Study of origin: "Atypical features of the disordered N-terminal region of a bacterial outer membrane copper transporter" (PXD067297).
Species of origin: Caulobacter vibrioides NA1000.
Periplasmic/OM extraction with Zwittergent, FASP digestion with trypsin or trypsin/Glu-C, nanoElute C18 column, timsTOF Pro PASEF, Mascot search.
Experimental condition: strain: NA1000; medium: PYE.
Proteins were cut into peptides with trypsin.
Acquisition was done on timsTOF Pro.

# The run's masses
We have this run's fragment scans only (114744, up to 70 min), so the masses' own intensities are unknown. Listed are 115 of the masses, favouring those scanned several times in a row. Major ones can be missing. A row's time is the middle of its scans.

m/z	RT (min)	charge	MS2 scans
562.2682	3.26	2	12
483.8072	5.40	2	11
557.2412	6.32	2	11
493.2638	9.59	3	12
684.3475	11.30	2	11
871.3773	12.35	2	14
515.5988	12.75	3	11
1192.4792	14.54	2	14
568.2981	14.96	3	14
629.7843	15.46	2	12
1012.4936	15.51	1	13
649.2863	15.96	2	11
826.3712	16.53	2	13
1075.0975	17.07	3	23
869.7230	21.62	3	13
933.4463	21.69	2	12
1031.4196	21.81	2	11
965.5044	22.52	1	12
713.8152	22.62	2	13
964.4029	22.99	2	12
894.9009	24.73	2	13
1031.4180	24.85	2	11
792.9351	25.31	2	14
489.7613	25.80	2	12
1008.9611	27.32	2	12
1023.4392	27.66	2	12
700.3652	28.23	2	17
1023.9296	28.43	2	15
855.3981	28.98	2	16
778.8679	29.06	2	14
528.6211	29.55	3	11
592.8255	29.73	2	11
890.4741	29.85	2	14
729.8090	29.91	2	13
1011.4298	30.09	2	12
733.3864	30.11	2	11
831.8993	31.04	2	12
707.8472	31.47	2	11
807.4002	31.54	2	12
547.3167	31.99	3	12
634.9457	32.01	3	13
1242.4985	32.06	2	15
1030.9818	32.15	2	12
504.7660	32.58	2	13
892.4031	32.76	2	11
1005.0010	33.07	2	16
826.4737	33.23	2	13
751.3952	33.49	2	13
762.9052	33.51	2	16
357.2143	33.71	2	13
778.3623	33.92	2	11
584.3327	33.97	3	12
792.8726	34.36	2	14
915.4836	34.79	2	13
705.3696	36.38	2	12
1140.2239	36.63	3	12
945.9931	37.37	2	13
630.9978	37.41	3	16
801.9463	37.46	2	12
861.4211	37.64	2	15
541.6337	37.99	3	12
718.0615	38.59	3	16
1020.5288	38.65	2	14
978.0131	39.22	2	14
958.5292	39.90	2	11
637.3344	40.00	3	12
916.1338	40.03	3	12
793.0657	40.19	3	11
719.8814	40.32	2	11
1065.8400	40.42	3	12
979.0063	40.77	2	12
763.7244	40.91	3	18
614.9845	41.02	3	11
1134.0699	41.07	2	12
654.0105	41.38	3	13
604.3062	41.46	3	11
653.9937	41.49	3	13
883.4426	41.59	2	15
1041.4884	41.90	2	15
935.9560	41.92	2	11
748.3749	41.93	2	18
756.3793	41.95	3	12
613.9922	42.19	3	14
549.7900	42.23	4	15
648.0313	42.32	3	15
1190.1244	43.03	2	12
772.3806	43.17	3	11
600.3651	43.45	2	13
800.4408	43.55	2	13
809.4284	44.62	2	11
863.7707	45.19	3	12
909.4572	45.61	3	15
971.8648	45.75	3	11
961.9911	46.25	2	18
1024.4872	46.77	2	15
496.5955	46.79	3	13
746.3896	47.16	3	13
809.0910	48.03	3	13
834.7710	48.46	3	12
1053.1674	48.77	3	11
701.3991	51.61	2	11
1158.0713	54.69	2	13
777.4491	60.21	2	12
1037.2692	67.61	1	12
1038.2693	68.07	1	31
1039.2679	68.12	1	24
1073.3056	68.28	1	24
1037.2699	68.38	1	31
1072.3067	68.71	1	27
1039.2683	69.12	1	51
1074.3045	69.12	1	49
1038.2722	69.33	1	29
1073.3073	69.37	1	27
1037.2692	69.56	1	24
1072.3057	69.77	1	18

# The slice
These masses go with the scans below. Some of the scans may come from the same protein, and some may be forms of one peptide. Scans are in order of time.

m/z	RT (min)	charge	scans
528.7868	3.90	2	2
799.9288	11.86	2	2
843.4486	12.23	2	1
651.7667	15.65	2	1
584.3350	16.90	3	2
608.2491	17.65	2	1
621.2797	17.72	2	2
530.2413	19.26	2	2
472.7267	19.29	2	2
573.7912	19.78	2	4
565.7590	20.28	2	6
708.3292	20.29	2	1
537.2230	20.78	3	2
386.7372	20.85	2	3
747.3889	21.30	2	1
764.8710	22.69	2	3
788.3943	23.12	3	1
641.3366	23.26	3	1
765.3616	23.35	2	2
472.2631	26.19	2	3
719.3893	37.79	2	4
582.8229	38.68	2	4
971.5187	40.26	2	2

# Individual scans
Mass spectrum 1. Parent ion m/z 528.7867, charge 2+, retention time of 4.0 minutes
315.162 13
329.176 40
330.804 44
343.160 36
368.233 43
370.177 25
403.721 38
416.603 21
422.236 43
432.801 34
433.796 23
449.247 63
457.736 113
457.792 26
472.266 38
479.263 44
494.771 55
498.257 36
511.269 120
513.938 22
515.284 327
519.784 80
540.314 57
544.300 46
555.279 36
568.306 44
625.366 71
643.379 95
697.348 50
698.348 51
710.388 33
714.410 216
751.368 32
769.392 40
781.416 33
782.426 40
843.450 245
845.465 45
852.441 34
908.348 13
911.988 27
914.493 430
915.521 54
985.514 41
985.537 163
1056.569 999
Hits:
- AAAEAKPAAEK | 0.99
Ions assigned:
315.162 13 unknown
329.176 40 y3-H2O
330.804 44 unknown
343.160 36 b4
368.233 43 internal-AKPA
370.177 25 unknown
403.721 38 unknown
416.603 21 unknown
422.236 43 y8++
432.801 34 unknown
433.796 23 unknown
449.247 63 unknown
457.736 113 unknown
457.792 26 unknown
472.266 38 unknown
479.263 44 unknown
494.771 55 unknown
498.257 36 y5-NH3
511.269 120 unknown
513.938 22 unknown
515.284 327 y5
519.784 80 p-H2O++
540.314 57 unknown
544.300 46 unknown
555.279 36 unknown
568.306 44 unknown
625.366 71 y6-H2O
643.379 95 y6
697.348 50 unknown
698.348 51 unknown
710.388 33 b8
714.410 216 y7
751.368 32 unknown
769.392 40 unknown
781.416 33 b9
782.426 40 unknown
843.450 245 y8
845.465 45 unknown
852.441 34 unknown
908.348 13 unknown
911.988 27 unknown
914.493 430 y9
915.521 54 unknown
985.514 41 unknown
985.537 163 y10
1056.569 999 p

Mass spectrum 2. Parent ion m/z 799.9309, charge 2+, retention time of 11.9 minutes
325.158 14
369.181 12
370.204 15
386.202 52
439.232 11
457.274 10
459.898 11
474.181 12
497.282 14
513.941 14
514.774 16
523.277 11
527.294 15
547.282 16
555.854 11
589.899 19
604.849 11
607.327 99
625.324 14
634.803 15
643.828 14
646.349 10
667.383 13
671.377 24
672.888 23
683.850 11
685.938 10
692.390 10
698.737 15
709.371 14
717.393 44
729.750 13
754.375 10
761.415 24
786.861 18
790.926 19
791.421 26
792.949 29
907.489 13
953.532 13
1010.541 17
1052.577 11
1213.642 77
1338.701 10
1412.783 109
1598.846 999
Hits:
- ADAKPAAEKAVQSAGGK | 0.99
Ions assigned:
325.158 14 unknown
369.181 12 b4-NH3
370.204 15 unknown
386.202 52 b4
439.232 11 unknown
457.274 10 unknown
459.898 11 unknown
474.181 12 unknown
497.282 14 unknown
513.941 14 unknown
514.774 16 y11-NH3++
523.277 11 y11++
527.294 15 unknown
547.282 16 y6
555.854 11 unknown
589.899 19 unknown
604.849 11 unknown
607.327 99 y13++
625.324 14 b7
634.803 15 unknown
643.828 14 unknown
646.349 10 y7
667.383 13 unknown
671.377 24 y14++
672.888 23 unknown
683.850 11 unknown
685.938 10 unknown
692.390 10 unknown
698.737 15 unknown
709.371 14 unknown
717.393 44 y8
729.750 13 unknown
754.375 10 b8
761.415 24 unknown
786.861 18 unknown
790.926 19 p-H2O++
791.421 26 p-NH3++
792.949 29 unknown
907.489 13 unknown
953.532 13 unknown
1010.541 17 unknown
1052.577 11 b11
1213.642 77 y13
1338.701 10 b14
1412.783 109 y15
1598.846 999 p

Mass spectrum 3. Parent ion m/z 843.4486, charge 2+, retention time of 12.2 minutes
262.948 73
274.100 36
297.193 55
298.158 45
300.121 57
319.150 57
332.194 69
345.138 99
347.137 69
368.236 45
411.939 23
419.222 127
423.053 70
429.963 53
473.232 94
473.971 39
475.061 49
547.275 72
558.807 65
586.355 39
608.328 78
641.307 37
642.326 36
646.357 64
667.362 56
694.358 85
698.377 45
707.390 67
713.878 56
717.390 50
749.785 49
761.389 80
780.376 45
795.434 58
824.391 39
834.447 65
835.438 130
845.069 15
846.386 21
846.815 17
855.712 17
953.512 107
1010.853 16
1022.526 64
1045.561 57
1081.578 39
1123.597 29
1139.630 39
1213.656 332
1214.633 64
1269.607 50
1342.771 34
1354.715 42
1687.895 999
Against scan 2, the neutral mass is about 87.04 Da heavier. Recurring here: that scan's y6, y7, y8 and y13. Shifted by that mass: that scan's b4 to 473.232 (b5 here).
Hits:
- SADAKPAAEKAVQSAGGK | 0.99
Ions assigned:
262.948 73 unknown
274.100 36 b3
297.193 55 internal-AKP
298.158 45 unknown
300.121 57 unknown
319.150 57 unknown
332.194 69 y4
345.138 99 b4
347.137 69 unknown
368.236 45 unknown
411.939 23 unknown
419.222 127 y5
423.053 70 unknown
429.963 53 unknown
473.232 94 b5
473.971 39 unknown
475.061 49 unknown
547.275 72 y6
558.807 65 y12++
586.355 39 unknown
608.328 78 unknown
641.307 37 unknown
642.326 36 unknown
646.357 64 y7
667.362 56 unknown
694.358 85 b8-H2O
698.377 45 y15-NH3++
707.390 67 unknown
713.878 56 unknown
717.390 50 y8
749.785 49 unknown
761.389 80 b17-H2O++
780.376 45 unknown
795.434 58 unknown
824.391 39 b9-NH3
834.447 65 p-H2O++
835.438 130 unknown
845.069 15 unknown
846.386 21 unknown
846.815 17 unknown
855.712 17 unknown
953.512 107 unknown
1010.853 16 unknown
1022.526 64 b11-H2O
1045.561 57 y11
1081.578 39 unknown
1123.597 29 unknown
1139.630 39 unknown
1213.656 332 y13
1214.633 64 unknown
1269.607 50 unknown
1342.771 34 unknown
1354.715 42 b14
1687.895 999 unknown

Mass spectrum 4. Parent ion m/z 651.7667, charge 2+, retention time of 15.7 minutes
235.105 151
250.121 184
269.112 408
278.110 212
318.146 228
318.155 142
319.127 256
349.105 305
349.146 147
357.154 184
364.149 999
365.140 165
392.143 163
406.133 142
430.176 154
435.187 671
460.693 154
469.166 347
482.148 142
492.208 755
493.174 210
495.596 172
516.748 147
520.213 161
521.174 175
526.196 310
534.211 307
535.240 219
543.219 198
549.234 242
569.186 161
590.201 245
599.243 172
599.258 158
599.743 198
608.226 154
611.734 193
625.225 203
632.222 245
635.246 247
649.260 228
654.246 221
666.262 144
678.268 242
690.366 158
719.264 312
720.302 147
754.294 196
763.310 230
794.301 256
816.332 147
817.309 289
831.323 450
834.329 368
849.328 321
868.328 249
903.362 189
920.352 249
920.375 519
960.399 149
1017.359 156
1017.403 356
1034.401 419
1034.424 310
Hits:
- AEYAGGEGNANYS | 0.99
Ions assigned:
235.105 151 unknown
250.121 184 unknown
269.112 408 y2
278.110 212 unknown
318.146 228 unknown
318.155 142 unknown
319.127 256 unknown
349.105 305 unknown
349.146 147 unknown
357.154 184 internal-GNAN
364.149 999 b3
365.140 165 y3-H2O
392.143 163 unknown
406.133 142 unknown
430.176 154 unknown
435.187 671 b4
460.693 154 unknown
469.166 347 unknown
482.148 142 unknown
492.208 755 b5
493.174 210 unknown
495.596 172 unknown
516.748 147 unknown
520.213 161 unknown
521.174 175 unknown
526.196 310 unknown
534.211 307 unknown
535.240 219 unknown
543.219 198 unknown
549.234 242 b6
569.186 161 unknown
590.201 245 unknown
599.243 172 unknown
599.258 158 unknown
599.743 198 unknown
608.226 154 y6-NH3
611.734 193 unknown
625.225 203 unknown
632.222 245 unknown
635.246 247 unknown
649.260 228 unknown
654.246 221 unknown
666.262 144 unknown
678.268 242 b7
690.366 158 unknown
719.264 312 unknown
720.302 147 unknown
754.294 196 y7
763.310 230 unknown
794.301 256 y8-NH3
816.332 147 unknown
817.309 289 unknown
831.323 450 b9-H2O
834.329 368 unknown
849.328 321 b9
868.328 249 y9
903.362 189 b10-NH3
920.352 249 unknown
920.375 519 b10
960.399 149 unknown
1017.359 156 unknown
1017.403 356 b11-NH3
1034.401 419 unknown
1034.424 310 b11

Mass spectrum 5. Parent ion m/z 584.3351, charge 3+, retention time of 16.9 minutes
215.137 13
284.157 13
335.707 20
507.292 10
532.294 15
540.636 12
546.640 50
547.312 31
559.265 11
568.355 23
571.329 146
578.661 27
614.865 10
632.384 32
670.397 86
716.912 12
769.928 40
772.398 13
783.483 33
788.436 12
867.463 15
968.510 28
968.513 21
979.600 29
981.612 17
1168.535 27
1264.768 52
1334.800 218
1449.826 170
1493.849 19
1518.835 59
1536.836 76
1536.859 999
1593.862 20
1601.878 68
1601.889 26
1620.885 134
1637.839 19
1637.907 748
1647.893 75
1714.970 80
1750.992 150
Hits:
- ITSDAQRPVLVGNKPR | 0.99
Ions assigned:
215.137 13 b2
284.157 13 b3-H2O
335.707 20 y6++
507.292 10 unknown
532.294 15 b10-H2O++
540.636 12 unknown
546.640 50 y15+++
547.312 31 unknown
559.265 11 unknown
568.355 23 y10++
571.329 146 y5
578.661 27 p-NH3+++
614.865 10 unknown
632.384 32 y11++
670.397 86 y6
716.912 12 unknown
769.928 40 unknown
772.398 13 b7
783.483 33 y7
788.436 12 unknown
867.463 15 unknown
968.510 28 unknown
968.513 21 b9
979.600 29 y9
981.612 17 unknown
1168.535 27 unknown
1264.768 52 unknown
1334.800 218 y12
1449.826 170 y13
1493.849 19 unknown
1518.835 59 y14-H2O
1536.836 76 unknown
1536.859 999 y14
1593.862 20 unknown
1601.878 68 unknown
1601.889 26 unknown
1620.885 134 y15-NH3
1637.839 19 unknown
1637.907 748 y15
1647.893 75 unknown
1714.970 80 unknown
1750.992 150 p

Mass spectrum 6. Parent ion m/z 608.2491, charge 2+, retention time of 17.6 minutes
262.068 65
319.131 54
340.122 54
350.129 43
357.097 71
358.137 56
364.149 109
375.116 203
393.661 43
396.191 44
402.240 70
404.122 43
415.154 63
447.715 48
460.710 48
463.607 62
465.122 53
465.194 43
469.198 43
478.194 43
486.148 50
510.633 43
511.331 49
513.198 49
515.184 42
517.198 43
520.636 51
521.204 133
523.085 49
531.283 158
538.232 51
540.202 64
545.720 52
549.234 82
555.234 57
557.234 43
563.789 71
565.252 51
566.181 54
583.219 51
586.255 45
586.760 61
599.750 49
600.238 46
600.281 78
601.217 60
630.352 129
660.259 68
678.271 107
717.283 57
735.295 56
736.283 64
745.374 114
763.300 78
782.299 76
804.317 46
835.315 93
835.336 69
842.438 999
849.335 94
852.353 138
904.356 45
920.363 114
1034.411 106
Against scan 4, the neutral mass is about 87.04 Da lighter. Recurring here: scan 4's b3, b6, b7, b9, b10 and b11.
Hits:
- AEYAGGEGNANY | 0.99
Ions assigned:
262.068 65 unknown
319.131 54 unknown
340.122 54 unknown
350.129 43 y3-NH3
357.097 71 unknown
358.137 56 internal-GEGN
364.149 109 b3
375.116 203 unknown
393.661 43 unknown
396.191 44 unknown
402.240 70 unknown
404.122 43 unknown
415.154 63 unknown
447.715 48 unknown
460.710 48 unknown
463.607 62 unknown
465.122 53 unknown
465.194 43 unknown
469.198 43 unknown
478.194 43 unknown
486.148 50 unknown
510.633 43 unknown
511.331 49 unknown
513.198 49 unknown
515.184 42 unknown
517.198 43 unknown
520.636 51 unknown
521.204 133 y5-NH3
523.085 49 unknown
531.283 158 unknown
538.232 51 y5
540.202 64 unknown
545.720 52 unknown
549.234 82 b6
555.234 57 unknown
557.234 43 unknown
563.789 71 unknown
565.252 51 unknown
566.181 54 unknown
583.219 51 unknown
586.255 45 unknown
586.760 61 unknown
599.750 49 unknown
600.238 46 unknown
600.281 78 unknown
601.217 60 unknown
630.352 129 unknown
660.259 68 b7-H2O
678.271 107 b7
717.283 57 b8-H2O
735.295 56 b8
736.283 64 unknown
745.374 114 unknown
763.300 78 y8-H2O
782.299 76 unknown
804.317 46 unknown
835.315 93 y9-NH3
835.336 69 unknown
842.438 999 unknown
849.335 94 b9
852.353 138 y9
904.356 45 unknown
920.363 114 b10
1034.411 106 b11

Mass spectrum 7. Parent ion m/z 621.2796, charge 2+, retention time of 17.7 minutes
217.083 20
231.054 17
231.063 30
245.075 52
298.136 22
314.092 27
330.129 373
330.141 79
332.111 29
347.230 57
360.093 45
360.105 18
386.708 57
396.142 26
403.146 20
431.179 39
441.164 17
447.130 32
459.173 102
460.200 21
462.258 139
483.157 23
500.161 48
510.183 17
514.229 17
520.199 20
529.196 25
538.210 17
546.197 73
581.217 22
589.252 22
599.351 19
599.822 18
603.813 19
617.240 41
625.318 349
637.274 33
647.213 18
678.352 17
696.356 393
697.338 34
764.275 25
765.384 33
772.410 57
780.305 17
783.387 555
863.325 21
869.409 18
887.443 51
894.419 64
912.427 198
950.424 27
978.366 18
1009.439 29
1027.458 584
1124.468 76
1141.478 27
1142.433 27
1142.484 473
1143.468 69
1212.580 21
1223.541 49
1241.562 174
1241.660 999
Hits:
- VDDESAYDTVK | 0.99
Ions assigned:
217.083 20 internal-ES
231.054 17 unknown
231.063 30 internal-DD
245.075 52 internal-DE
298.136 22 unknown
314.092 27 unknown
330.129 373 b3
330.141 79 unknown
332.111 29 internal-DES
347.230 57 y3
360.093 45 unknown
360.105 18 internal-DDE
386.708 57 unknown
396.142 26 unknown
403.146 20 internal-DESA
431.179 39 a4
441.164 17 b4-H2O
447.130 32 unknown
459.173 102 b4
460.200 21 unknown
462.258 139 y4
483.157 23 unknown
500.161 48 unknown
510.183 17 unknown
514.229 17 y9++
520.199 20 unknown
529.196 25 unknown
538.210 17 unknown
546.197 73 b5
581.217 22 unknown
589.252 22 unknown
599.351 19 unknown
599.822 18 unknown
603.813 19 unknown
617.240 41 b6
625.318 349 y5
637.274 33 unknown
647.213 18 unknown
678.352 17 y6-H2O
696.356 393 y6
697.338 34 unknown
764.275 25 unknown
765.384 33 y7-H2O
772.410 57 unknown
780.305 17 b7
783.387 555 y7
863.325 21 unknown
869.409 18 unknown
887.443 51 unknown
894.419 64 y8-H2O
912.427 198 y8
950.424 27 unknown
978.366 18 b9-H2O
1009.439 29 y9-H2O
1027.458 584 y9
1124.468 76 y10-H2O
1141.478 27 unknown
1142.433 27 unknown
1142.484 473 y10
1143.468 69 unknown
1212.580 21 unknown
1223.541 49 unknown
1241.562 174 unknown
1241.660 999 unknown

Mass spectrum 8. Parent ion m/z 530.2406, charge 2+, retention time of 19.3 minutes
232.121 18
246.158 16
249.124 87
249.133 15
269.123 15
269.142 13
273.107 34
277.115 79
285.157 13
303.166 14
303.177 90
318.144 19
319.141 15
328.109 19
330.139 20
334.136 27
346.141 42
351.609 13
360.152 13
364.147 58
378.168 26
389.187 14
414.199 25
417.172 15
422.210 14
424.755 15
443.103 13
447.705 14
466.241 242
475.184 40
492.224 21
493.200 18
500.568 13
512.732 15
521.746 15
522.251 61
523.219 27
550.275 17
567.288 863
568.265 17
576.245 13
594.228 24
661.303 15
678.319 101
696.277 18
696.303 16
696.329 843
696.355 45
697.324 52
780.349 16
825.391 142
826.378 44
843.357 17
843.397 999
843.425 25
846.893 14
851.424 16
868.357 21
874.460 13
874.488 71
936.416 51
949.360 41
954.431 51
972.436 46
Hits:
- SEFETYGAR | 0.99
Ions assigned:
232.121 18 unknown
246.158 16 y2
249.124 87 unknown
249.133 15 unknown
269.123 15 unknown
269.142 13 unknown
273.107 34 unknown
277.115 79 unknown
285.157 13 unknown
303.166 14 unknown
303.177 90 y3
318.144 19 unknown
319.141 15 unknown
328.109 19 unknown
330.139 20 unknown
334.136 27 unknown
346.141 42 b3-H2O
351.609 13 unknown
360.152 13 internal-FET-H2O
364.147 58 b3
378.168 26 internal-FET
389.187 14 unknown
414.199 25 unknown
417.172 15 unknown
422.210 14 y7++
424.755 15 unknown
443.103 13 unknown
447.705 14 unknown
466.241 242 y4
475.184 40 b4-H2O
492.224 21 unknown
493.200 18 b4
500.568 13 unknown
512.732 15 unknown
521.746 15 unknown
522.251 61 unknown
523.219 27 unknown
550.275 17 unknown
567.288 863 y5
568.265 17 unknown
576.245 13 unknown
594.228 24 unknown
661.303 15 unknown
678.319 101 y6-H2O
696.277 18 unknown
696.303 16 unknown
696.329 843 y6
696.355 45 unknown
697.324 52 unknown
780.349 16 unknown
825.391 142 y7-H2O
826.378 44 y7-NH3
843.357 17 unknown
843.397 999 y7
843.425 25 unknown
846.893 14 unknown
851.424 16 unknown
868.357 21 unknown
874.460 13 unknown
874.488 71 unknown
936.416 51 unknown
949.360 41 unknown
954.431 51 y8-H2O
972.436 46 y8

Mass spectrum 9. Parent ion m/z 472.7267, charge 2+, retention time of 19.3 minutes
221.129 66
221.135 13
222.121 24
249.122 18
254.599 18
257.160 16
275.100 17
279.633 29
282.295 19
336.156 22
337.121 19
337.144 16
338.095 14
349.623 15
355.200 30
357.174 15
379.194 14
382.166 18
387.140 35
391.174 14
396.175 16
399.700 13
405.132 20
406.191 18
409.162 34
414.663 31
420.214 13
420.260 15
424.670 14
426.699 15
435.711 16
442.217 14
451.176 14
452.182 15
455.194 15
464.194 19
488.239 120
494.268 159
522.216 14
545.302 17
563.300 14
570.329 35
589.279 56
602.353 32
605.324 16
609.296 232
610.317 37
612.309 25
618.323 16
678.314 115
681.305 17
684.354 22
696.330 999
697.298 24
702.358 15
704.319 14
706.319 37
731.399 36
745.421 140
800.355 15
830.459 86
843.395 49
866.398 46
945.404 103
Hits:
- TFSN[Deamidated]GYVR | 0.98
Ions assigned:
221.129 66 a2
221.135 13 unknown
222.121 24 unknown
249.122 18 b2
254.599 18 unknown
257.160 16 y2-NH3
275.100 17 unknown
279.633 29 unknown
282.295 19 unknown
336.156 22 b3
337.121 19 unknown
337.144 16 unknown
338.095 14 unknown
349.623 15 unknown
355.200 30 unknown
357.174 15 unknown
379.194 14 unknown
382.166 18 unknown
387.140 35 unknown
391.174 14 unknown
396.175 16 unknown
399.700 13 unknown
405.132 20 unknown
406.191 18 unknown
409.162 34 unknown
414.663 31 unknown
420.214 13 unknown
420.260 15 unknown
424.670 14 unknown
426.699 15 unknown
435.711 16 unknown
442.217 14 unknown
451.176 14 b4
452.182 15 unknown
455.194 15 unknown
464.194 19 unknown
488.239 120 unknown
494.268 159 y4
522.216 14 unknown
545.302 17 unknown
563.300 14 unknown
570.329 35 unknown
589.279 56 unknown
602.353 32 unknown
605.324 16 unknown
609.296 232 y5
610.317 37 unknown
612.309 25 unknown
618.323 16 unknown
678.314 115 y6-H2O
681.305 17 unknown
684.354 22 unknown
696.330 999 y6
697.298 24 unknown
702.358 15 unknown
704.319 14 unknown
706.319 37 unknown
731.399 36 unknown
745.421 140 unknown
800.355 15 unknown
830.459 86 unknown
843.395 49 y7
866.398 46 unknown
945.404 103 unknown

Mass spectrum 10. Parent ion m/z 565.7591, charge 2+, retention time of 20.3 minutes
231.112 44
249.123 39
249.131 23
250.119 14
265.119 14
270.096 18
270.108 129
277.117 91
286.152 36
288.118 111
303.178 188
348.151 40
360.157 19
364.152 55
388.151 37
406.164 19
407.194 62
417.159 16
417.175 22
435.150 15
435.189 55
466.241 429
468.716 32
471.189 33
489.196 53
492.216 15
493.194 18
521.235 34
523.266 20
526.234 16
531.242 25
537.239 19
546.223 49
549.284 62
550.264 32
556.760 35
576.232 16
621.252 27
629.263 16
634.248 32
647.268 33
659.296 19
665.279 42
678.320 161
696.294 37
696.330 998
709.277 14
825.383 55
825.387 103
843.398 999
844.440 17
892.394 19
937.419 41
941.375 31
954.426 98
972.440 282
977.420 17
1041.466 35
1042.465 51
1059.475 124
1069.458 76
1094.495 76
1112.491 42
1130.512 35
Relative to scan 8, this peptide measures about 71.04 Da heavier. Shared peaks include scan 8's y3, y4, y6, y7 and y8. Moved by the same mass: that scan's b3 to 435.189 (b4 here).
Hits:
- ASEFETYGAR | 0.99
Ions assigned:
231.112 44 unknown
249.123 39 internal-EF-CO
249.131 23 unknown
250.119 14 unknown
265.119 14 internal-TY
270.096 18 unknown
270.108 129 b3-H2O
277.117 91 internal-EF
286.152 36 y3-NH3
288.118 111 b3
303.178 188 y3
348.151 40 unknown
360.157 19 unknown
364.152 55 internal-SEF
388.151 37 internal-EFE-H2O
406.164 19 internal-EFE
407.194 62 a4
417.159 16 unknown
417.175 22 b4-H2O
435.150 15 unknown
435.189 55 b4
466.241 429 y4
468.716 32 unknown
471.189 33 unknown
489.196 53 unknown
492.216 15 unknown
493.194 18 internal-SEFE
521.235 34 y9-H2O++
523.266 20 unknown
526.234 16 unknown
531.242 25 unknown
537.239 19 unknown
546.223 49 b5-H2O
549.284 62 y5-H2O
550.264 32 y5-NH3
556.760 35 p-H2O++
576.232 16 unknown
621.252 27 unknown
629.263 16 unknown
634.248 32 unknown
647.268 33 b6-H2O
659.296 19 unknown
665.279 42 b6
678.320 161 y6-H2O
696.294 37 unknown
696.330 998 y6
709.277 14 unknown
825.383 55 unknown
825.387 103 y7-H2O
843.398 999 y7
844.440 17 unknown
892.394 19 unknown
937.419 41 unknown
941.375 31 unknown
954.426 98 y8-H2O
972.440 282 y8
977.420 17 unknown
1041.466 35 y9-H2O
1042.465 51 unknown
1059.475 124 y9
1069.458 76 unknown
1094.495 76 unknown
1112.491 42 unknown
1130.512 35 p

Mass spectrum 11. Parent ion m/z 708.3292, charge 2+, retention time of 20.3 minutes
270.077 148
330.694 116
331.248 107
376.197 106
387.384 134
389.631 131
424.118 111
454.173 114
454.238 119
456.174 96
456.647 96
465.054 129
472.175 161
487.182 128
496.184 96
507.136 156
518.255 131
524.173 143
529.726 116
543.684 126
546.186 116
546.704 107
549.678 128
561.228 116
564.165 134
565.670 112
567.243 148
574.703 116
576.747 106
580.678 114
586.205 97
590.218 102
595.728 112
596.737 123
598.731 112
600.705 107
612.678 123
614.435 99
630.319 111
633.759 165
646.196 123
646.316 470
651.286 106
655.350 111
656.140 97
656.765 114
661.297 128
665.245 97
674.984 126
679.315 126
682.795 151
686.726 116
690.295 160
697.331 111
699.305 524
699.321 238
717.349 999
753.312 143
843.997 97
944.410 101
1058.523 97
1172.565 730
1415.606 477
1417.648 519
Hits:
- DQNNNLAQDDLR | 0.99
Ions assigned:
270.077 148 unknown
330.694 116 unknown
331.248 107 unknown
376.197 106 unknown
387.384 134 unknown
389.631 131 unknown
424.118 111 unknown
454.173 114 b4-H2O
454.238 119 unknown
456.174 96 unknown
456.647 96 unknown
465.054 129 unknown
472.175 161 b4
487.182 128 unknown
496.184 96 unknown
507.136 156 unknown
518.255 131 y4
524.173 143 unknown
529.726 116 unknown
543.684 126 unknown
546.186 116 unknown
546.704 107 unknown
549.678 128 unknown
561.228 116 unknown
564.165 134 unknown
565.670 112 unknown
567.243 148 unknown
574.703 116 unknown
576.747 106 unknown
580.678 114 unknown
586.205 97 unknown
590.218 102 unknown
595.728 112 unknown
596.737 123 unknown
598.731 112 unknown
600.705 107 unknown
612.678 123 unknown
614.435 99 unknown
630.319 111 unknown
633.759 165 unknown
646.196 123 unknown
646.316 470 y5
651.286 106 unknown
655.350 111 unknown
656.140 97 unknown
656.765 114 unknown
661.297 128 unknown
665.245 97 unknown
674.984 126 unknown
679.315 126 unknown
682.795 151 unknown
686.726 116 unknown
690.295 160 unknown
697.331 111 unknown
699.305 524 b6
699.321 238 p-H2O++
717.349 999 y6
753.312 143 b7-NH3
843.997 97 unknown
944.410 101 unknown
1058.523 97 y9
1172.565 730 y10
1415.606 477 unknown
1417.648 519 unknown

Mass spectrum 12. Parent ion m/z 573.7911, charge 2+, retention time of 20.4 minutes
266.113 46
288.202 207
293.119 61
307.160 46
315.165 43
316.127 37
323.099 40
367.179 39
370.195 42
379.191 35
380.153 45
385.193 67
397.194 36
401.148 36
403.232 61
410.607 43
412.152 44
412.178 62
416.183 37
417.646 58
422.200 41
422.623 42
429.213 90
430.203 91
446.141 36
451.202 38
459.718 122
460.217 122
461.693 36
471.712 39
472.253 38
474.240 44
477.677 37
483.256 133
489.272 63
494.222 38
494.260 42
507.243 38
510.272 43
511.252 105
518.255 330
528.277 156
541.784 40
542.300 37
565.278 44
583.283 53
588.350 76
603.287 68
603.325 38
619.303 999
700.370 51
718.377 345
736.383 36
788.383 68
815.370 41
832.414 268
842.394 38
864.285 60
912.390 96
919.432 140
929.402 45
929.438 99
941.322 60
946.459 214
Hits:
- SLNNVTN[Deamidated]DIR | 0.99
Ions assigned:
266.113 46 unknown
288.202 207 y2
293.119 61 unknown
307.160 46 unknown
315.165 43 b3
316.127 37 unknown
323.099 40 unknown
367.179 39 unknown
370.195 42 unknown
379.191 35 unknown
380.153 45 unknown
385.193 67 unknown
397.194 36 unknown
401.148 36 unknown
403.232 61 y3
410.607 43 unknown
412.152 44 unknown
412.178 62 b4-NH3
416.183 37 unknown
417.646 58 unknown
422.200 41 unknown
422.623 42 unknown
429.213 90 b4
430.203 91 unknown
446.141 36 unknown
451.202 38 unknown
459.718 122 unknown
460.217 122 unknown
461.693 36 unknown
471.712 39 unknown
472.253 38 unknown
474.240 44 unknown
477.677 37 unknown
483.256 133 unknown
489.272 63 unknown
494.222 38 unknown
494.260 42 unknown
507.243 38 unknown
510.272 43 b5-H2O
511.252 105 b5-NH3
518.255 330 y4
528.277 156 b5
541.784 40 unknown
542.300 37 unknown
565.278 44 p-NH3++
583.283 53 unknown
588.350 76 unknown
603.287 68 unknown
603.325 38 unknown
619.303 999 y5
700.370 51 unknown
718.377 345 y6
736.383 36 unknown
788.383 68 unknown
815.370 41 unknown
832.414 268 y7
842.394 38 unknown
864.285 60 unknown
912.390 96 unknown
919.432 140 unknown
929.402 45 unknown
929.438 99 y8-NH3
941.322 60 unknown
946.459 214 y8

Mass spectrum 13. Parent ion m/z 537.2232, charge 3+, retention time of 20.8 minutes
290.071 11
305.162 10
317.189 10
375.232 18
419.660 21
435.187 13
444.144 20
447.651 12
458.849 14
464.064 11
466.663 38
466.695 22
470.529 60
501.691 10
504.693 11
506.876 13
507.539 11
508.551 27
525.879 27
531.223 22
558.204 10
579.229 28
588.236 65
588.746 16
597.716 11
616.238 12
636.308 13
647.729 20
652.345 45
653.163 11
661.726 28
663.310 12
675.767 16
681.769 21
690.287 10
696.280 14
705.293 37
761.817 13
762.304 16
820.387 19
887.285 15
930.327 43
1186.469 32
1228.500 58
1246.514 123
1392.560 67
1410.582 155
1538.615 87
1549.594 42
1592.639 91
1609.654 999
Hits:
- AEYAGGEGNANYSIR with a calcium ion in place of two protons (+37.947 Da); the site is not settled | 0.90
Ions assigned:
290.071 11 unknown
305.162 10 unknown
317.189 10 unknown
375.232 18 y3
419.660 21 unknown
435.187 13 b4
444.144 20 unknown
447.651 12 unknown
458.849 14 unknown
464.064 11 unknown
466.663 38 unknown
466.695 22 unknown
470.529 60 y13+++
501.691 10 unknown
504.693 11 unknown
506.876 13 unknown
507.539 11 unknown
508.551 27 unknown
525.879 27 unknown
531.223 22 y9++
558.204 10 unknown
579.229 28 y11-H2O++
588.236 65 y11++
588.746 16 unknown
597.716 11 unknown
616.238 12 unknown
636.308 13 unknown
647.729 20 unknown
652.345 45 y5
653.163 11 unknown
661.726 28 unknown
663.310 12 unknown
675.767 16 unknown
681.769 21 unknown
690.287 10 unknown
696.280 14 y13-H2O++
705.293 37 y13++
761.817 13 unknown
762.304 16 unknown
820.387 19 y7-NH3
887.285 15 b9
930.327 43 unknown
1186.469 32 unknown
1228.500 58 y12-H2O
1246.514 123 y12
1392.560 67 y13-NH3
1410.582 155 unknown
1538.615 87 y14
1549.594 42 unknown
1592.639 91 unknown
1609.654 999 p

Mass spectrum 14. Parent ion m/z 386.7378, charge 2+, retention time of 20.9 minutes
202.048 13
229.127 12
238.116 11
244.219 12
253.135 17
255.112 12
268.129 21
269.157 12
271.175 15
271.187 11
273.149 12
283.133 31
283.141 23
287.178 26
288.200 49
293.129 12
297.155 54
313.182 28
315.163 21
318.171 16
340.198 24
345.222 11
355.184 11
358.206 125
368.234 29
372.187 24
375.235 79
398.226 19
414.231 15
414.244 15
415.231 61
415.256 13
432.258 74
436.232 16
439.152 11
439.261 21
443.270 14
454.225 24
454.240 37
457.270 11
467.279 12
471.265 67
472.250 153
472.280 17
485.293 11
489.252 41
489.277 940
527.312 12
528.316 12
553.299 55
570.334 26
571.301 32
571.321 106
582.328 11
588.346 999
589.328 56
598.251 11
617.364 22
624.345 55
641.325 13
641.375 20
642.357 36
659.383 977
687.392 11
Hits:
- IAVGGSLR | 0.99
Ions assigned:
202.048 13 unknown
229.127 12 unknown
238.116 11 unknown
244.219 12 unknown
253.135 17 unknown
255.112 12 unknown
268.129 21 unknown
269.157 12 unknown
271.175 15 y2-NH3
271.187 11 unknown
273.149 12 unknown
283.133 31 unknown
283.141 23 unknown
287.178 26 unknown
288.200 49 y2
293.129 12 unknown
297.155 54 unknown
313.182 28 unknown
315.163 21 internal-GGSL
318.171 16 unknown
340.198 24 unknown
345.222 11 unknown
355.184 11 unknown
358.206 125 y3-NH3
368.234 29 unknown
372.187 24 unknown
375.235 79 y3
398.226 19 unknown
414.231 15 unknown
414.244 15 y4-H2O
415.231 61 y4-NH3
415.256 13 unknown
432.258 74 y4
436.232 16 unknown
439.152 11 unknown
439.261 21 unknown
443.270 14 unknown
454.225 24 unknown
454.240 37 unknown
457.270 11 unknown
467.279 12 unknown
471.265 67 y5-H2O
472.250 153 y5-NH3
472.280 17 unknown
485.293 11 unknown
489.252 41 unknown
489.277 940 y5
527.312 12 unknown
528.316 12 unknown
553.299 55 unknown
570.334 26 y6-H2O
571.301 32 unknown
571.321 106 y6-NH3
582.328 11 unknown
588.346 999 y6
589.328 56 unknown
598.251 11 unknown
617.364 22 unknown
624.345 55 unknown
641.325 13 unknown
641.375 20 y7-H2O
642.357 36 y7-NH3
659.383 977 y7
687.392 11 unknown

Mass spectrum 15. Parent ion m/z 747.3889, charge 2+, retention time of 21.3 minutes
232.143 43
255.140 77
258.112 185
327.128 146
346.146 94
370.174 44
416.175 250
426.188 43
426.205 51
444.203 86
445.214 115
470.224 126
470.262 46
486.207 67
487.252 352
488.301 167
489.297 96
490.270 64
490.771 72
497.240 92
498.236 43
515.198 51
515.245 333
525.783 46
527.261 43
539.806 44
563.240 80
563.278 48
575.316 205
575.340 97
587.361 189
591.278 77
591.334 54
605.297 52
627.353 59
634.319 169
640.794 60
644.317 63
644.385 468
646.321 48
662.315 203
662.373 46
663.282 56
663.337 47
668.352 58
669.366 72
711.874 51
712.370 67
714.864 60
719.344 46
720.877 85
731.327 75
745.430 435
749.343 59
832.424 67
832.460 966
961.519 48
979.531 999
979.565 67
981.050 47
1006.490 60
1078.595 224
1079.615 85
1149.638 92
Hits:
- ASGEAVFSTGVAK[Carbamidomethyl]GR | 0.70
- another sequence or form | 0.30
Ions assigned:
232.143 43 y2
255.140 77 unknown
258.112 185 unknown
327.128 146 b4-H2O
346.146 94 unknown
370.174 44 unknown
416.175 250 b5
426.188 43 unknown
426.205 51 unknown
444.203 86 unknown
445.214 115 unknown
470.224 126 unknown
470.262 46 unknown
486.207 67 unknown
487.252 352 a6
488.301 167 y4
489.297 96 unknown
490.270 64 y9++
490.771 72 y9++ isotope
497.240 92 b6-H2O
498.236 43 unknown
515.198 51 unknown
515.245 333 b6
525.783 46 unknown
527.261 43 unknown
539.806 44 y10++
563.240 80 unknown
563.278 48 unknown
575.316 205 y11++
575.340 97 unknown
587.361 189 y5
591.278 77 unknown
591.334 54 unknown
605.297 52 unknown
627.353 59 y6-NH3
634.319 169 a7
640.794 60 unknown
644.317 63 b7-H2O
644.385 468 y6
646.321 48 unknown
662.315 203 b7
662.373 46 unknown
663.282 56 unknown
663.337 47 unknown
668.352 58 y13++
669.366 72 unknown
711.874 51 y14++
712.370 67 y14++ isotope
714.864 60 unknown
719.344 46 unknown
720.877 85 unknown
731.327 75 b8-H2O
745.430 435 y7
749.343 59 b8
832.424 67 unknown
832.460 966 y8
961.519 48 y9-H2O
979.531 999 y9
979.565 67 unknown
981.050 47 unknown
1006.490 60 b11
1078.595 224 y10
1079.615 85 unknown
1149.638 92 y11

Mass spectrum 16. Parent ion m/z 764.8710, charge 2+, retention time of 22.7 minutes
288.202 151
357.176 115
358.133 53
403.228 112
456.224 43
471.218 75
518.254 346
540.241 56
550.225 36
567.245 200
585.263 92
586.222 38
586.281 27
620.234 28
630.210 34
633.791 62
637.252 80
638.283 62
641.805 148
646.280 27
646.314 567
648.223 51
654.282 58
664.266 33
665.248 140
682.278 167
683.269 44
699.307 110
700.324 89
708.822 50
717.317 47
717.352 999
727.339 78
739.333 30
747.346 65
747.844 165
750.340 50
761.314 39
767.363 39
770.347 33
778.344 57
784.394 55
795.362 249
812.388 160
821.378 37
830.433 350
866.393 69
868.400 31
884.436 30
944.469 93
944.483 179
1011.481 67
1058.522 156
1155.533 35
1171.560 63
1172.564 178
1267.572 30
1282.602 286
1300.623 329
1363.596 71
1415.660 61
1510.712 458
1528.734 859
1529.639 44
Compared with scan 11, this peptide measures about 113.08 Da heavier. Shared peaks include scan 11's y4, y5, y6, y9 and y10. Moved by the same mass: that scan's b4 to 585.263 (b5 here), b6 to 812.388 (b7 here).
Hits:
- LDQNNNLAQDDLR | 0.99
Ions assigned:
288.202 151 y2
357.176 115 b3
358.133 53 internal-DQN
403.228 112 y3
456.224 43 unknown
471.218 75 b4
518.254 346 y4
540.241 56 unknown
550.225 36 unknown
567.245 200 b5-H2O
585.263 92 b5
586.222 38 unknown
586.281 27 unknown
620.234 28 unknown
630.210 34 unknown
633.791 62 unknown
637.252 80 unknown
638.283 62 unknown
641.805 148 y11-H2O++
646.280 27 unknown
646.314 567 y5
648.223 51 unknown
654.282 58 unknown
664.266 33 unknown
665.248 140 unknown
682.278 167 b6-NH3
683.269 44 unknown
699.307 110 b6
700.324 89 y6-NH3
708.822 50 unknown
717.317 47 unknown
717.352 999 y6
727.339 78 unknown
739.333 30 unknown
747.346 65 unknown
747.844 165 unknown
750.340 50 unknown
761.314 39 unknown
767.363 39 unknown
770.347 33 unknown
778.344 57 unknown
784.394 55 a7
795.362 249 b7-NH3
812.388 160 b7
821.378 37 unknown
830.433 350 y7
866.393 69 b8-NH3
868.400 31 unknown
884.436 30 unknown
944.469 93 unknown
944.483 179 y8
1011.481 67 b9
1058.522 156 y9
1155.533 35 y10-NH3
1171.560 63 unknown
1172.564 178 y10
1267.572 30 unknown
1282.602 286 y11-H2O
1300.623 329 y11
1363.596 71 unknown
1415.660 61 y12
1510.712 458 unknown
1528.734 859 p
1529.639 44 unknown

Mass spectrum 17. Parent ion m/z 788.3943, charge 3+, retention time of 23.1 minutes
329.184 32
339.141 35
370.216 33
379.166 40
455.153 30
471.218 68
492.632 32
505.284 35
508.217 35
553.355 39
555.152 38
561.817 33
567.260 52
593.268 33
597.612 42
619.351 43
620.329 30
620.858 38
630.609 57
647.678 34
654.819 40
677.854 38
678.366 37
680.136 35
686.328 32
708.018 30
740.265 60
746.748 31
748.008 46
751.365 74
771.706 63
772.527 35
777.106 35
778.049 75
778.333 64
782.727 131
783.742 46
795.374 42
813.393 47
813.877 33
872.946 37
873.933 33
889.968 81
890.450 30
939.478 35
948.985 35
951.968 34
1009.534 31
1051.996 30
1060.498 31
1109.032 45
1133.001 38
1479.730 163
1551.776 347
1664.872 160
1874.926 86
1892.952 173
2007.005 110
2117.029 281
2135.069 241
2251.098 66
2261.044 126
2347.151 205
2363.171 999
Relative to scan 16, the neutral mass is about 834.43 Da heavier. Shared peaks include that scan's b4. Shifted by that mass: that scan's y6 to 1551.776 (y14 here), y7 to 1664.872 (y15 here), y9 to 1892.952 (y17 here), y10 to 2007.005 (y18 here), y11 to 2135.069 (y19 here).
Hits:
- LDQNNNLAQDDLRDGQHAVVK | 0.99
Ions assigned:
329.184 32 a3
339.141 35 unknown
370.216 33 unknown
379.166 40 unknown
455.153 30 unknown
471.218 68 b4
492.632 32 unknown
505.284 35 y9++
508.217 35 unknown
553.355 39 y5
555.152 38 unknown
561.817 33 y10++
567.260 52 b5-H2O
593.268 33 unknown
597.612 42 unknown
619.351 43 unknown
620.329 30 unknown
620.858 38 unknown
630.609 57 unknown
647.678 34 unknown
654.819 40 unknown
677.854 38 unknown
678.366 37 unknown
680.136 35 unknown
686.328 32 unknown
708.018 30 unknown
740.265 60 unknown
746.748 31 unknown
748.008 46 unknown
751.365 74 unknown
771.706 63 unknown
772.527 35 unknown
777.106 35 unknown
778.049 75 unknown
778.333 64 unknown
782.727 131 p-NH3+++
783.742 46 unknown
795.374 42 b7-NH3
813.393 47 b14++
813.877 33 unknown
872.946 37 unknown
873.933 33 unknown
889.968 81 y16++
890.450 30 unknown
939.478 35 unknown
948.985 35 unknown
951.968 34 unknown
1009.534 31 y9
1051.996 30 unknown
1060.498 31 unknown
1109.032 45 b20++
1133.001 38 unknown
1479.730 163 unknown
1551.776 347 y14
1664.872 160 y15
1874.926 86 y17-H2O
1892.952 173 y17
2007.005 110 y18
2117.029 281 y19-H2O
2135.069 241 y19
2251.098 66 unknown
2261.044 126 unknown
2347.151 205 unknown
2363.171 999 p

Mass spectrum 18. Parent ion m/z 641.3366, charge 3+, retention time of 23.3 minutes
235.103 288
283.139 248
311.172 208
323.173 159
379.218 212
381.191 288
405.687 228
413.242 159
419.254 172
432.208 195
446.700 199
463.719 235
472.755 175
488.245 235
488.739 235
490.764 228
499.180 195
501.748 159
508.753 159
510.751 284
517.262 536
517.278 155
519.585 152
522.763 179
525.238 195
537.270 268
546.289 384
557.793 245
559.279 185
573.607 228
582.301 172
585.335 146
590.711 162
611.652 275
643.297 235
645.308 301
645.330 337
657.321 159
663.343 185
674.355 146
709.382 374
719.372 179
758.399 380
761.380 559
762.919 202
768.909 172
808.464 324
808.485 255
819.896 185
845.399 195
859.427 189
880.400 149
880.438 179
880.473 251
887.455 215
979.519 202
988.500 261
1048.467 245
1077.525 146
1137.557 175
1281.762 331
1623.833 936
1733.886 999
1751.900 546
Hits:
- AVQSAGGKASGEAVFSTGVAK | 0.90
Ions assigned:
235.103 288 unknown
283.139 248 unknown
311.172 208 unknown
323.173 159 unknown
379.218 212 unknown
381.191 288 unknown
405.687 228 unknown
413.242 159 unknown
419.254 172 unknown
432.208 195 unknown
446.700 199 unknown
463.719 235 unknown
472.755 175 unknown
488.245 235 unknown
488.739 235 unknown
490.764 228 unknown
499.180 195 unknown
501.748 159 unknown
508.753 159 unknown
510.751 284 unknown
517.262 536 unknown
517.278 155 unknown
519.585 152 unknown
522.763 179 unknown
525.238 195 unknown
537.270 268 unknown
546.289 384 unknown
557.793 245 unknown
559.279 185 unknown
573.607 228 unknown
582.301 172 unknown
585.335 146 unknown
590.711 162 unknown
611.652 275 unknown
643.297 235 unknown
645.308 301 unknown
645.330 337 unknown
657.321 159 unknown
663.343 185 unknown
674.355 146 unknown
709.382 374 y7
719.372 179 unknown
758.399 380 unknown
761.380 559 unknown
762.919 202 unknown
768.909 172 y17++
808.464 324 y8
808.485 255 unknown
819.896 185 unknown
845.399 195 unknown
859.427 189 unknown
880.400 149 unknown
880.438 179 unknown
880.473 251 unknown
887.455 215 unknown
979.519 202 unknown
988.500 261 unknown
1048.467 245 unknown
1077.525 146 unknown
1137.557 175 unknown
1281.762 331 unknown
1623.833 936 y18
1733.886 999 y19-H2O
1751.900 546 y19

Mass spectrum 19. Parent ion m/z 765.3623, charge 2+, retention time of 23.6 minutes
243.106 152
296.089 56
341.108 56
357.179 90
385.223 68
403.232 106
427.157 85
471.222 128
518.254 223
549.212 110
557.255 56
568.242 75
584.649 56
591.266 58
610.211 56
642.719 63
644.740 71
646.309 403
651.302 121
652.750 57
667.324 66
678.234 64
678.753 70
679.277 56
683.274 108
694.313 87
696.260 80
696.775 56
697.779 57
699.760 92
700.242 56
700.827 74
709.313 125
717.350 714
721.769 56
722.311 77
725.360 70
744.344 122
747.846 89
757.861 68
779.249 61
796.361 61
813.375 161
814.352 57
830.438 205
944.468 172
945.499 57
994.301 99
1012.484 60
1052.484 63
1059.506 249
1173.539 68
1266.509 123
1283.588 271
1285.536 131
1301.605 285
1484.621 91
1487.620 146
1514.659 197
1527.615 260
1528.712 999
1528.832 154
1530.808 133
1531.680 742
Against scan 16, this peptide measures about 0.98 Da heavier. Recurring here: scan 16's b3, b4, y3, y4, y5, y6, y7 and y8. Shifted by that mass: scan 16's b7 to 813.375, b9 to 1012.484, y9 to 1059.506, y10 to 1173.539, y11 to 1301.605.
Hits:
- LDQNN[Deamidated]NLAQDDLR | 0.90
- LDQNNN[Deamidated]LAQDDLR | 0.05
These differ only in where the modification sits.
Ions assigned (first sequence):
243.106 152 unknown
296.089 56 unknown
341.108 56 unknown
357.179 90 b3
385.223 68 y3-H2O
403.232 106 y3
427.157 85 unknown
471.222 128 b4
518.254 223 y4
549.212 110 unknown
557.255 56 unknown
568.242 75 b5-H2O
584.649 56 unknown
591.266 58 unknown
610.211 56 unknown
642.719 63 unknown
644.740 71 unknown
646.309 403 y5
651.302 121 y11++
652.750 57 unknown
667.324 66 unknown
678.234 64 unknown
678.753 70 unknown
679.277 56 unknown
683.274 108 b6-NH3
694.313 87 unknown
696.260 80 unknown
696.775 56 unknown
697.779 57 unknown
699.760 92 unknown
700.242 56 unknown
700.827 74 unknown
709.313 125 unknown
717.350 714 y6
721.769 56 unknown
722.311 77 unknown
725.360 70 unknown
744.344 122 unknown
747.846 89 unknown
757.861 68 unknown
779.249 61 unknown
796.361 61 b7-NH3
813.375 161 b7
814.352 57 unknown
830.438 205 y7
944.468 172 y8
945.499 57 unknown
994.301 99 unknown
1012.484 60 b9
1052.484 63 unknown
1059.506 249 y9
1173.539 68 y10
1266.509 123 unknown
1283.588 271 y11-H2O
1285.536 131 unknown
1301.605 285 y11
1484.621 91 unknown
1487.620 146 unknown
1514.659 197 unknown
1527.615 260 unknown
1528.712 999 unknown
1528.832 154 unknown
1530.808 133 unknown
1531.680 742 unknown

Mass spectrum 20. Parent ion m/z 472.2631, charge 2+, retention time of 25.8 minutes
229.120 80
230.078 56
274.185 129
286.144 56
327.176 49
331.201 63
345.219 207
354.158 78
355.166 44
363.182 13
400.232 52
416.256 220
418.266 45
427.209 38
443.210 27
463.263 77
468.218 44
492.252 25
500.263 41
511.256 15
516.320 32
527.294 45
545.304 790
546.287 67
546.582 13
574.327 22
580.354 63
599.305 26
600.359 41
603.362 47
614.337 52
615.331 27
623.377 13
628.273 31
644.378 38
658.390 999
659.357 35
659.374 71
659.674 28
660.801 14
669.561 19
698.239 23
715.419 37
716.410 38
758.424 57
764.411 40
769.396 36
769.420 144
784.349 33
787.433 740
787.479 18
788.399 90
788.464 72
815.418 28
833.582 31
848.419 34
Hits:
- GVELEAAVR | 0.99
Ions assigned:
229.120 80 internal-VE
230.078 56 unknown
274.185 129 y2
286.144 56 b3
327.176 49 unknown
331.201 63 unknown
345.219 207 y3
354.158 78 unknown
355.166 44 unknown
363.182 13 unknown
400.232 52 unknown
416.256 220 y4
418.266 45 unknown
427.209 38 unknown
443.210 27 unknown
463.263 77 p-H2O++
468.218 44 unknown
492.252 25 unknown
500.263 41 unknown
511.256 15 unknown
516.320 32 unknown
527.294 45 y5-H2O
545.304 790 y5
546.287 67 unknown
546.582 13 unknown
574.327 22 unknown
580.354 63 unknown
599.305 26 b6
600.359 41 unknown
603.362 47 unknown
614.337 52 unknown
615.331 27 unknown
623.377 13 unknown
628.273 31 unknown
644.378 38 unknown
658.390 999 y6
659.357 35 unknown
659.374 71 unknown
659.674 28 unknown
660.801 14 unknown
669.561 19 unknown
698.239 23 unknown
715.419 37 unknown
716.410 38 unknown
758.424 57 unknown
764.411 40 unknown
769.396 36 unknown
769.420 144 b8
784.349 33 unknown
787.433 740 y7
787.479 18 unknown
788.399 90 unknown
788.464 72 unknown
815.418 28 unknown
833.582 31 unknown
848.419 34 unknown

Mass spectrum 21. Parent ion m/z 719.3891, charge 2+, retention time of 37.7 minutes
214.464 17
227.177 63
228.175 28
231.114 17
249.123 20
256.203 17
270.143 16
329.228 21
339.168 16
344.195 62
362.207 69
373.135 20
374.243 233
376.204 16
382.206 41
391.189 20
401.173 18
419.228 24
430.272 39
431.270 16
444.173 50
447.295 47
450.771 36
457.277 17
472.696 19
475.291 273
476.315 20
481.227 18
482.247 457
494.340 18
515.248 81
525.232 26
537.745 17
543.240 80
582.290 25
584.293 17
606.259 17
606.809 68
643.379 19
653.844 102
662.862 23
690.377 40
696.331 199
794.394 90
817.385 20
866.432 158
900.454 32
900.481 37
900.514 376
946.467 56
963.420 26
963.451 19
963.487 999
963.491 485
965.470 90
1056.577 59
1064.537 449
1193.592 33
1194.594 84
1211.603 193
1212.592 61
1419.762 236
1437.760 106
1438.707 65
Hits:
- ILFTPAVNYNTGK | 0.99
Ions assigned:
214.464 17 unknown
227.177 63 b2
228.175 28 unknown
231.114 17 internal-FT-H2O
249.123 20 internal-FT
256.203 17 unknown
270.143 16 internal-TPA
329.228 21 unknown
339.168 16 unknown
344.195 62 internal-LFT-H2O
362.207 69 internal-LFT
373.135 20 unknown
374.243 233 b3
376.204 16 unknown
382.206 41 internal-PAVN
391.189 20 unknown
401.173 18 unknown
419.228 24 y4
430.272 39 unknown
431.270 16 unknown
444.173 50 unknown
447.295 47 a4
450.771 36 unknown
457.277 17 b4-H2O
472.696 19 unknown
475.291 273 b4
476.315 20 unknown
481.227 18 unknown
482.247 457 y9++
494.340 18 unknown
515.248 81 unknown
525.232 26 unknown
537.745 17 unknown
543.240 80 unknown
582.290 25 y5
584.293 17 unknown
606.259 17 unknown
606.809 68 unknown
643.379 19 b6
653.844 102 y12-H2O++
662.862 23 unknown
690.377 40 unknown
696.331 199 y6
794.394 90 unknown
817.385 20 unknown
866.432 158 y8
900.454 32 unknown
900.481 37 unknown
900.514 376 unknown
946.467 56 y9-NH3
963.420 26 unknown
963.451 19 unknown
963.487 999 unknown
963.491 485 y9
965.470 90 unknown
1056.577 59 unknown
1064.537 449 y10
1193.592 33 y11-H2O
1194.594 84 y11-NH3
1211.603 193 y11
1212.592 61 unknown
1419.762 236 unknown
1437.760 106 unknown
1438.707 65 unknown

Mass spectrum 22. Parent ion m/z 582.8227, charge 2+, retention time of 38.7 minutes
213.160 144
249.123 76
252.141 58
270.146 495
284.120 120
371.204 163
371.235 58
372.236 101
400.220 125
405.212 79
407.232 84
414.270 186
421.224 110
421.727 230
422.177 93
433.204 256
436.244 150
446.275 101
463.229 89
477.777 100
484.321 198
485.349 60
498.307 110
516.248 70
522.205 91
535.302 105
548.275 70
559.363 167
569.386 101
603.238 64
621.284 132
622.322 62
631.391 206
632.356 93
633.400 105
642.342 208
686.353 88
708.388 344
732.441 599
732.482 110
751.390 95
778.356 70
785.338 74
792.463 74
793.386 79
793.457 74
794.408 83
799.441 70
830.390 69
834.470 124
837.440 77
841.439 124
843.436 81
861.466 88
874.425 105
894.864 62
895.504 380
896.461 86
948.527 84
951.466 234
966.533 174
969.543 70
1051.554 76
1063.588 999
Hits:
- TPAYTFIPVR | 0.99
Ions assigned:
213.160 144 unknown
249.123 76 unknown
252.141 58 unknown
270.146 495 b3
284.120 120 unknown
371.204 163 unknown
371.235 58 y3
372.236 101 unknown
400.220 125 unknown
405.212 79 a4
407.232 84 unknown
414.270 186 unknown
421.224 110 unknown
421.727 230 unknown
422.177 93 unknown
433.204 256 b4
436.244 150 unknown
446.275 101 unknown
463.229 89 unknown
477.777 100 unknown
484.321 198 y4
485.349 60 unknown
498.307 110 unknown
516.248 70 b5-H2O
522.205 91 unknown
535.302 105 unknown
548.275 70 unknown
559.363 167 unknown
569.386 101 unknown
603.238 64 unknown
621.284 132 unknown
622.322 62 unknown
631.391 206 y5
632.356 93 unknown
633.400 105 unknown
642.342 208 unknown
686.353 88 unknown
708.388 344 unknown
732.441 599 y6
732.482 110 unknown
751.390 95 unknown
778.356 70 unknown
785.338 74 unknown
792.463 74 unknown
793.386 79 unknown
793.457 74 unknown
794.408 83 b7
799.441 70 unknown
830.390 69 unknown
834.470 124 unknown
837.440 77 unknown
841.439 124 unknown
843.436 81 unknown
861.466 88 unknown
874.425 105 unknown
894.864 62 unknown
895.504 380 y7
896.461 86 unknown
948.527 84 y8-H2O
951.466 234 unknown
966.533 174 y8
969.543 70 unknown
1051.554 76 unknown
1063.588 999 y9

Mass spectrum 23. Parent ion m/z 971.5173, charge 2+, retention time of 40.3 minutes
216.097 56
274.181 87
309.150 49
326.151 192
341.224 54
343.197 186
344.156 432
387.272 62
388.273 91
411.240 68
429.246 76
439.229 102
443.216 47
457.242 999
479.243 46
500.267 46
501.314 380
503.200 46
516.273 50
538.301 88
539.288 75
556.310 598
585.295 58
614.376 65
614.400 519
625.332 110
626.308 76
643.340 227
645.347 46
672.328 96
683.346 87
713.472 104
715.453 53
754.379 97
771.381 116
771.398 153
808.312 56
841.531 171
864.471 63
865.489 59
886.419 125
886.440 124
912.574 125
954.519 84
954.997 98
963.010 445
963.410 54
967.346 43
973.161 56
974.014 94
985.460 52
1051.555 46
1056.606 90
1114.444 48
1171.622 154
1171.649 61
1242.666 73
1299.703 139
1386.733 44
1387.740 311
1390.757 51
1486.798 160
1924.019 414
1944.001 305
Hits:
- NTQIVSGADGSAQVLNIVR | 0.99
Ions assigned:
216.097 56 b2
274.181 87 unknown
309.150 49 unknown
326.151 192 b3-H2O
341.224 54 unknown
343.197 186 internal-TQI
344.156 432 b3
387.272 62 y3
388.273 91 unknown
411.240 68 unknown
429.246 76 a4
439.229 102 b4-H2O
443.216 47 unknown
457.242 999 b4
479.243 46 unknown
500.267 46 unknown
501.314 380 y4
503.200 46 unknown
516.273 50 unknown
538.301 88 b5-H2O
539.288 75 b5-NH3
556.310 598 b5
585.295 58 unknown
614.376 65 unknown
614.400 519 y5
625.332 110 b6-H2O
626.308 76 b6-NH3
643.340 227 b6
645.347 46 unknown
672.328 96 unknown
683.346 87 b7-NH3
713.472 104 y6
715.453 53 unknown
754.379 97 b8-NH3
771.381 116 unknown
771.398 153 b8
808.312 56 unknown
841.531 171 y7
864.471 63 unknown
865.489 59 unknown
886.419 125 b9
886.440 124 unknown
912.574 125 y8
954.519 84 unknown
954.997 98 unknown
963.010 445 p-NH3++
963.410 54 unknown
967.346 43 unknown
973.161 56 unknown
974.014 94 unknown
985.460 52 unknown
1051.555 46 unknown
1056.606 90 y10
1114.444 48 unknown
1171.622 154 unknown
1171.649 61 y11
1242.666 73 y12
1299.703 139 y13
1386.733 44 y14
1387.740 311 unknown
1390.757 51 unknown
1486.798 160 unknown
1924.019 414 unknown
1944.001 305 unknown

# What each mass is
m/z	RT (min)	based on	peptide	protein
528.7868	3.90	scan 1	AAAEAKPAAEK	a variant or close relative of TonB-dependent receptor (A0A0H3CB68)
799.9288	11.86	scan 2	ADAKPAAEKAVQSAGGK	TonB-dependent receptor (A0A0H3CB68)
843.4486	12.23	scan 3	SADAKPAAEKAVQSAGGK	TonB-dependent receptor (A0A0H3CB68)
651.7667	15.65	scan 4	AEYAGGEGNANYS	TonB-dependent receptor (A0A0H3CB68)
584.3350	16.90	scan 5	ITSDAQRPVLVGNKPR	a variant or close relative of TonB-dependent receptor (A0A0H3CB68)
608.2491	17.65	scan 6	AEYAGGEGNANY	TonB-dependent receptor (A0A0H3CB68)
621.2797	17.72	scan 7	VDDESAYDTVK	a variant or close relative of TonB-dependent receptor (A0A0H3CB68)
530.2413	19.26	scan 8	SEFETYGAR	TonB-dependent receptor (A0A0H3CB68)
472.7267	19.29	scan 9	TFSN[Deamidated]GYVR	a variant or close relative of TonB-dependent receptor (A0A0H3CB68)
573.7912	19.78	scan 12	SLNNVTN[Deamidated]DIR	a variant or close relative of TonB-dependent receptor (A0A0H3CB68)
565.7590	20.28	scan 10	ASEFETYGAR	TonB-dependent receptor (A0A0H3CB68)
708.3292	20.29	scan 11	DQNNNLAQDDLR	a variant or close relative of TonB-dependent receptor (A0A0H3CB68)
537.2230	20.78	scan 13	AEYAGGEGNANYSIR plus a calcium ion in place of two protons (+37.947 Da), site not determined	TonB-dependent receptor (A0A0H3CB68)
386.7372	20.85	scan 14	IAVGGSLR	a variant or close relative of TonB-dependent receptor (A0A0H3CB68)
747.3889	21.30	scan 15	ASGEAVFSTGVAK[Carbamidomethyl]GR (uncertain)	TonB-dependent receptor (A0A0H3CB68), if the peptide is right
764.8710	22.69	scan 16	LDQNNNLAQDDLR	a variant or close relative of TonB-dependent receptor (A0A0H3CB68)
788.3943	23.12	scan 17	LDQNNNLAQDDLRDGQHAVVK	a variant or close relative of TonB-dependent receptor (A0A0H3CB68)
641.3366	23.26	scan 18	AVQSAGGKASGEAVFSTGVAK	TonB-dependent receptor (A0A0H3CB68)
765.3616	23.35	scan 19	LDQNN[Deamidated]NLAQDDLR (site uncertain)	a variant or close relative of TonB-dependent receptor (A0A0H3CB68)
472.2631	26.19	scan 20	GVELEAAVR	a variant or close relative of TonB-dependent receptor (A0A0H3CB68)
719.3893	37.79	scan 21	ILFTPAVNYNTGK	a variant or close relative of TonB-dependent receptor (A0A0H3CB68)
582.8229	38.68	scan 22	TPAYTFIPVR	a variant or close relative of TonB-dependent receptor (A0A0H3CB68)
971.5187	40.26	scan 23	NTQIVSGADGSAQVLNIVR	a variant or close relative of TonB-dependent receptor (A0A0H3CB68)

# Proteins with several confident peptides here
- Scans 1, 2, 3, 4, 5, 6, 7, 8, 9, 10, 11, 12, 13, 14, 16, 17, 18, 19, 20, 21, 22 and 23: 21 peptides of TonB-dependent receptor (CCNA_03248, A0A0H3CB68) or of its close relatives. Scan 15 may belong here too.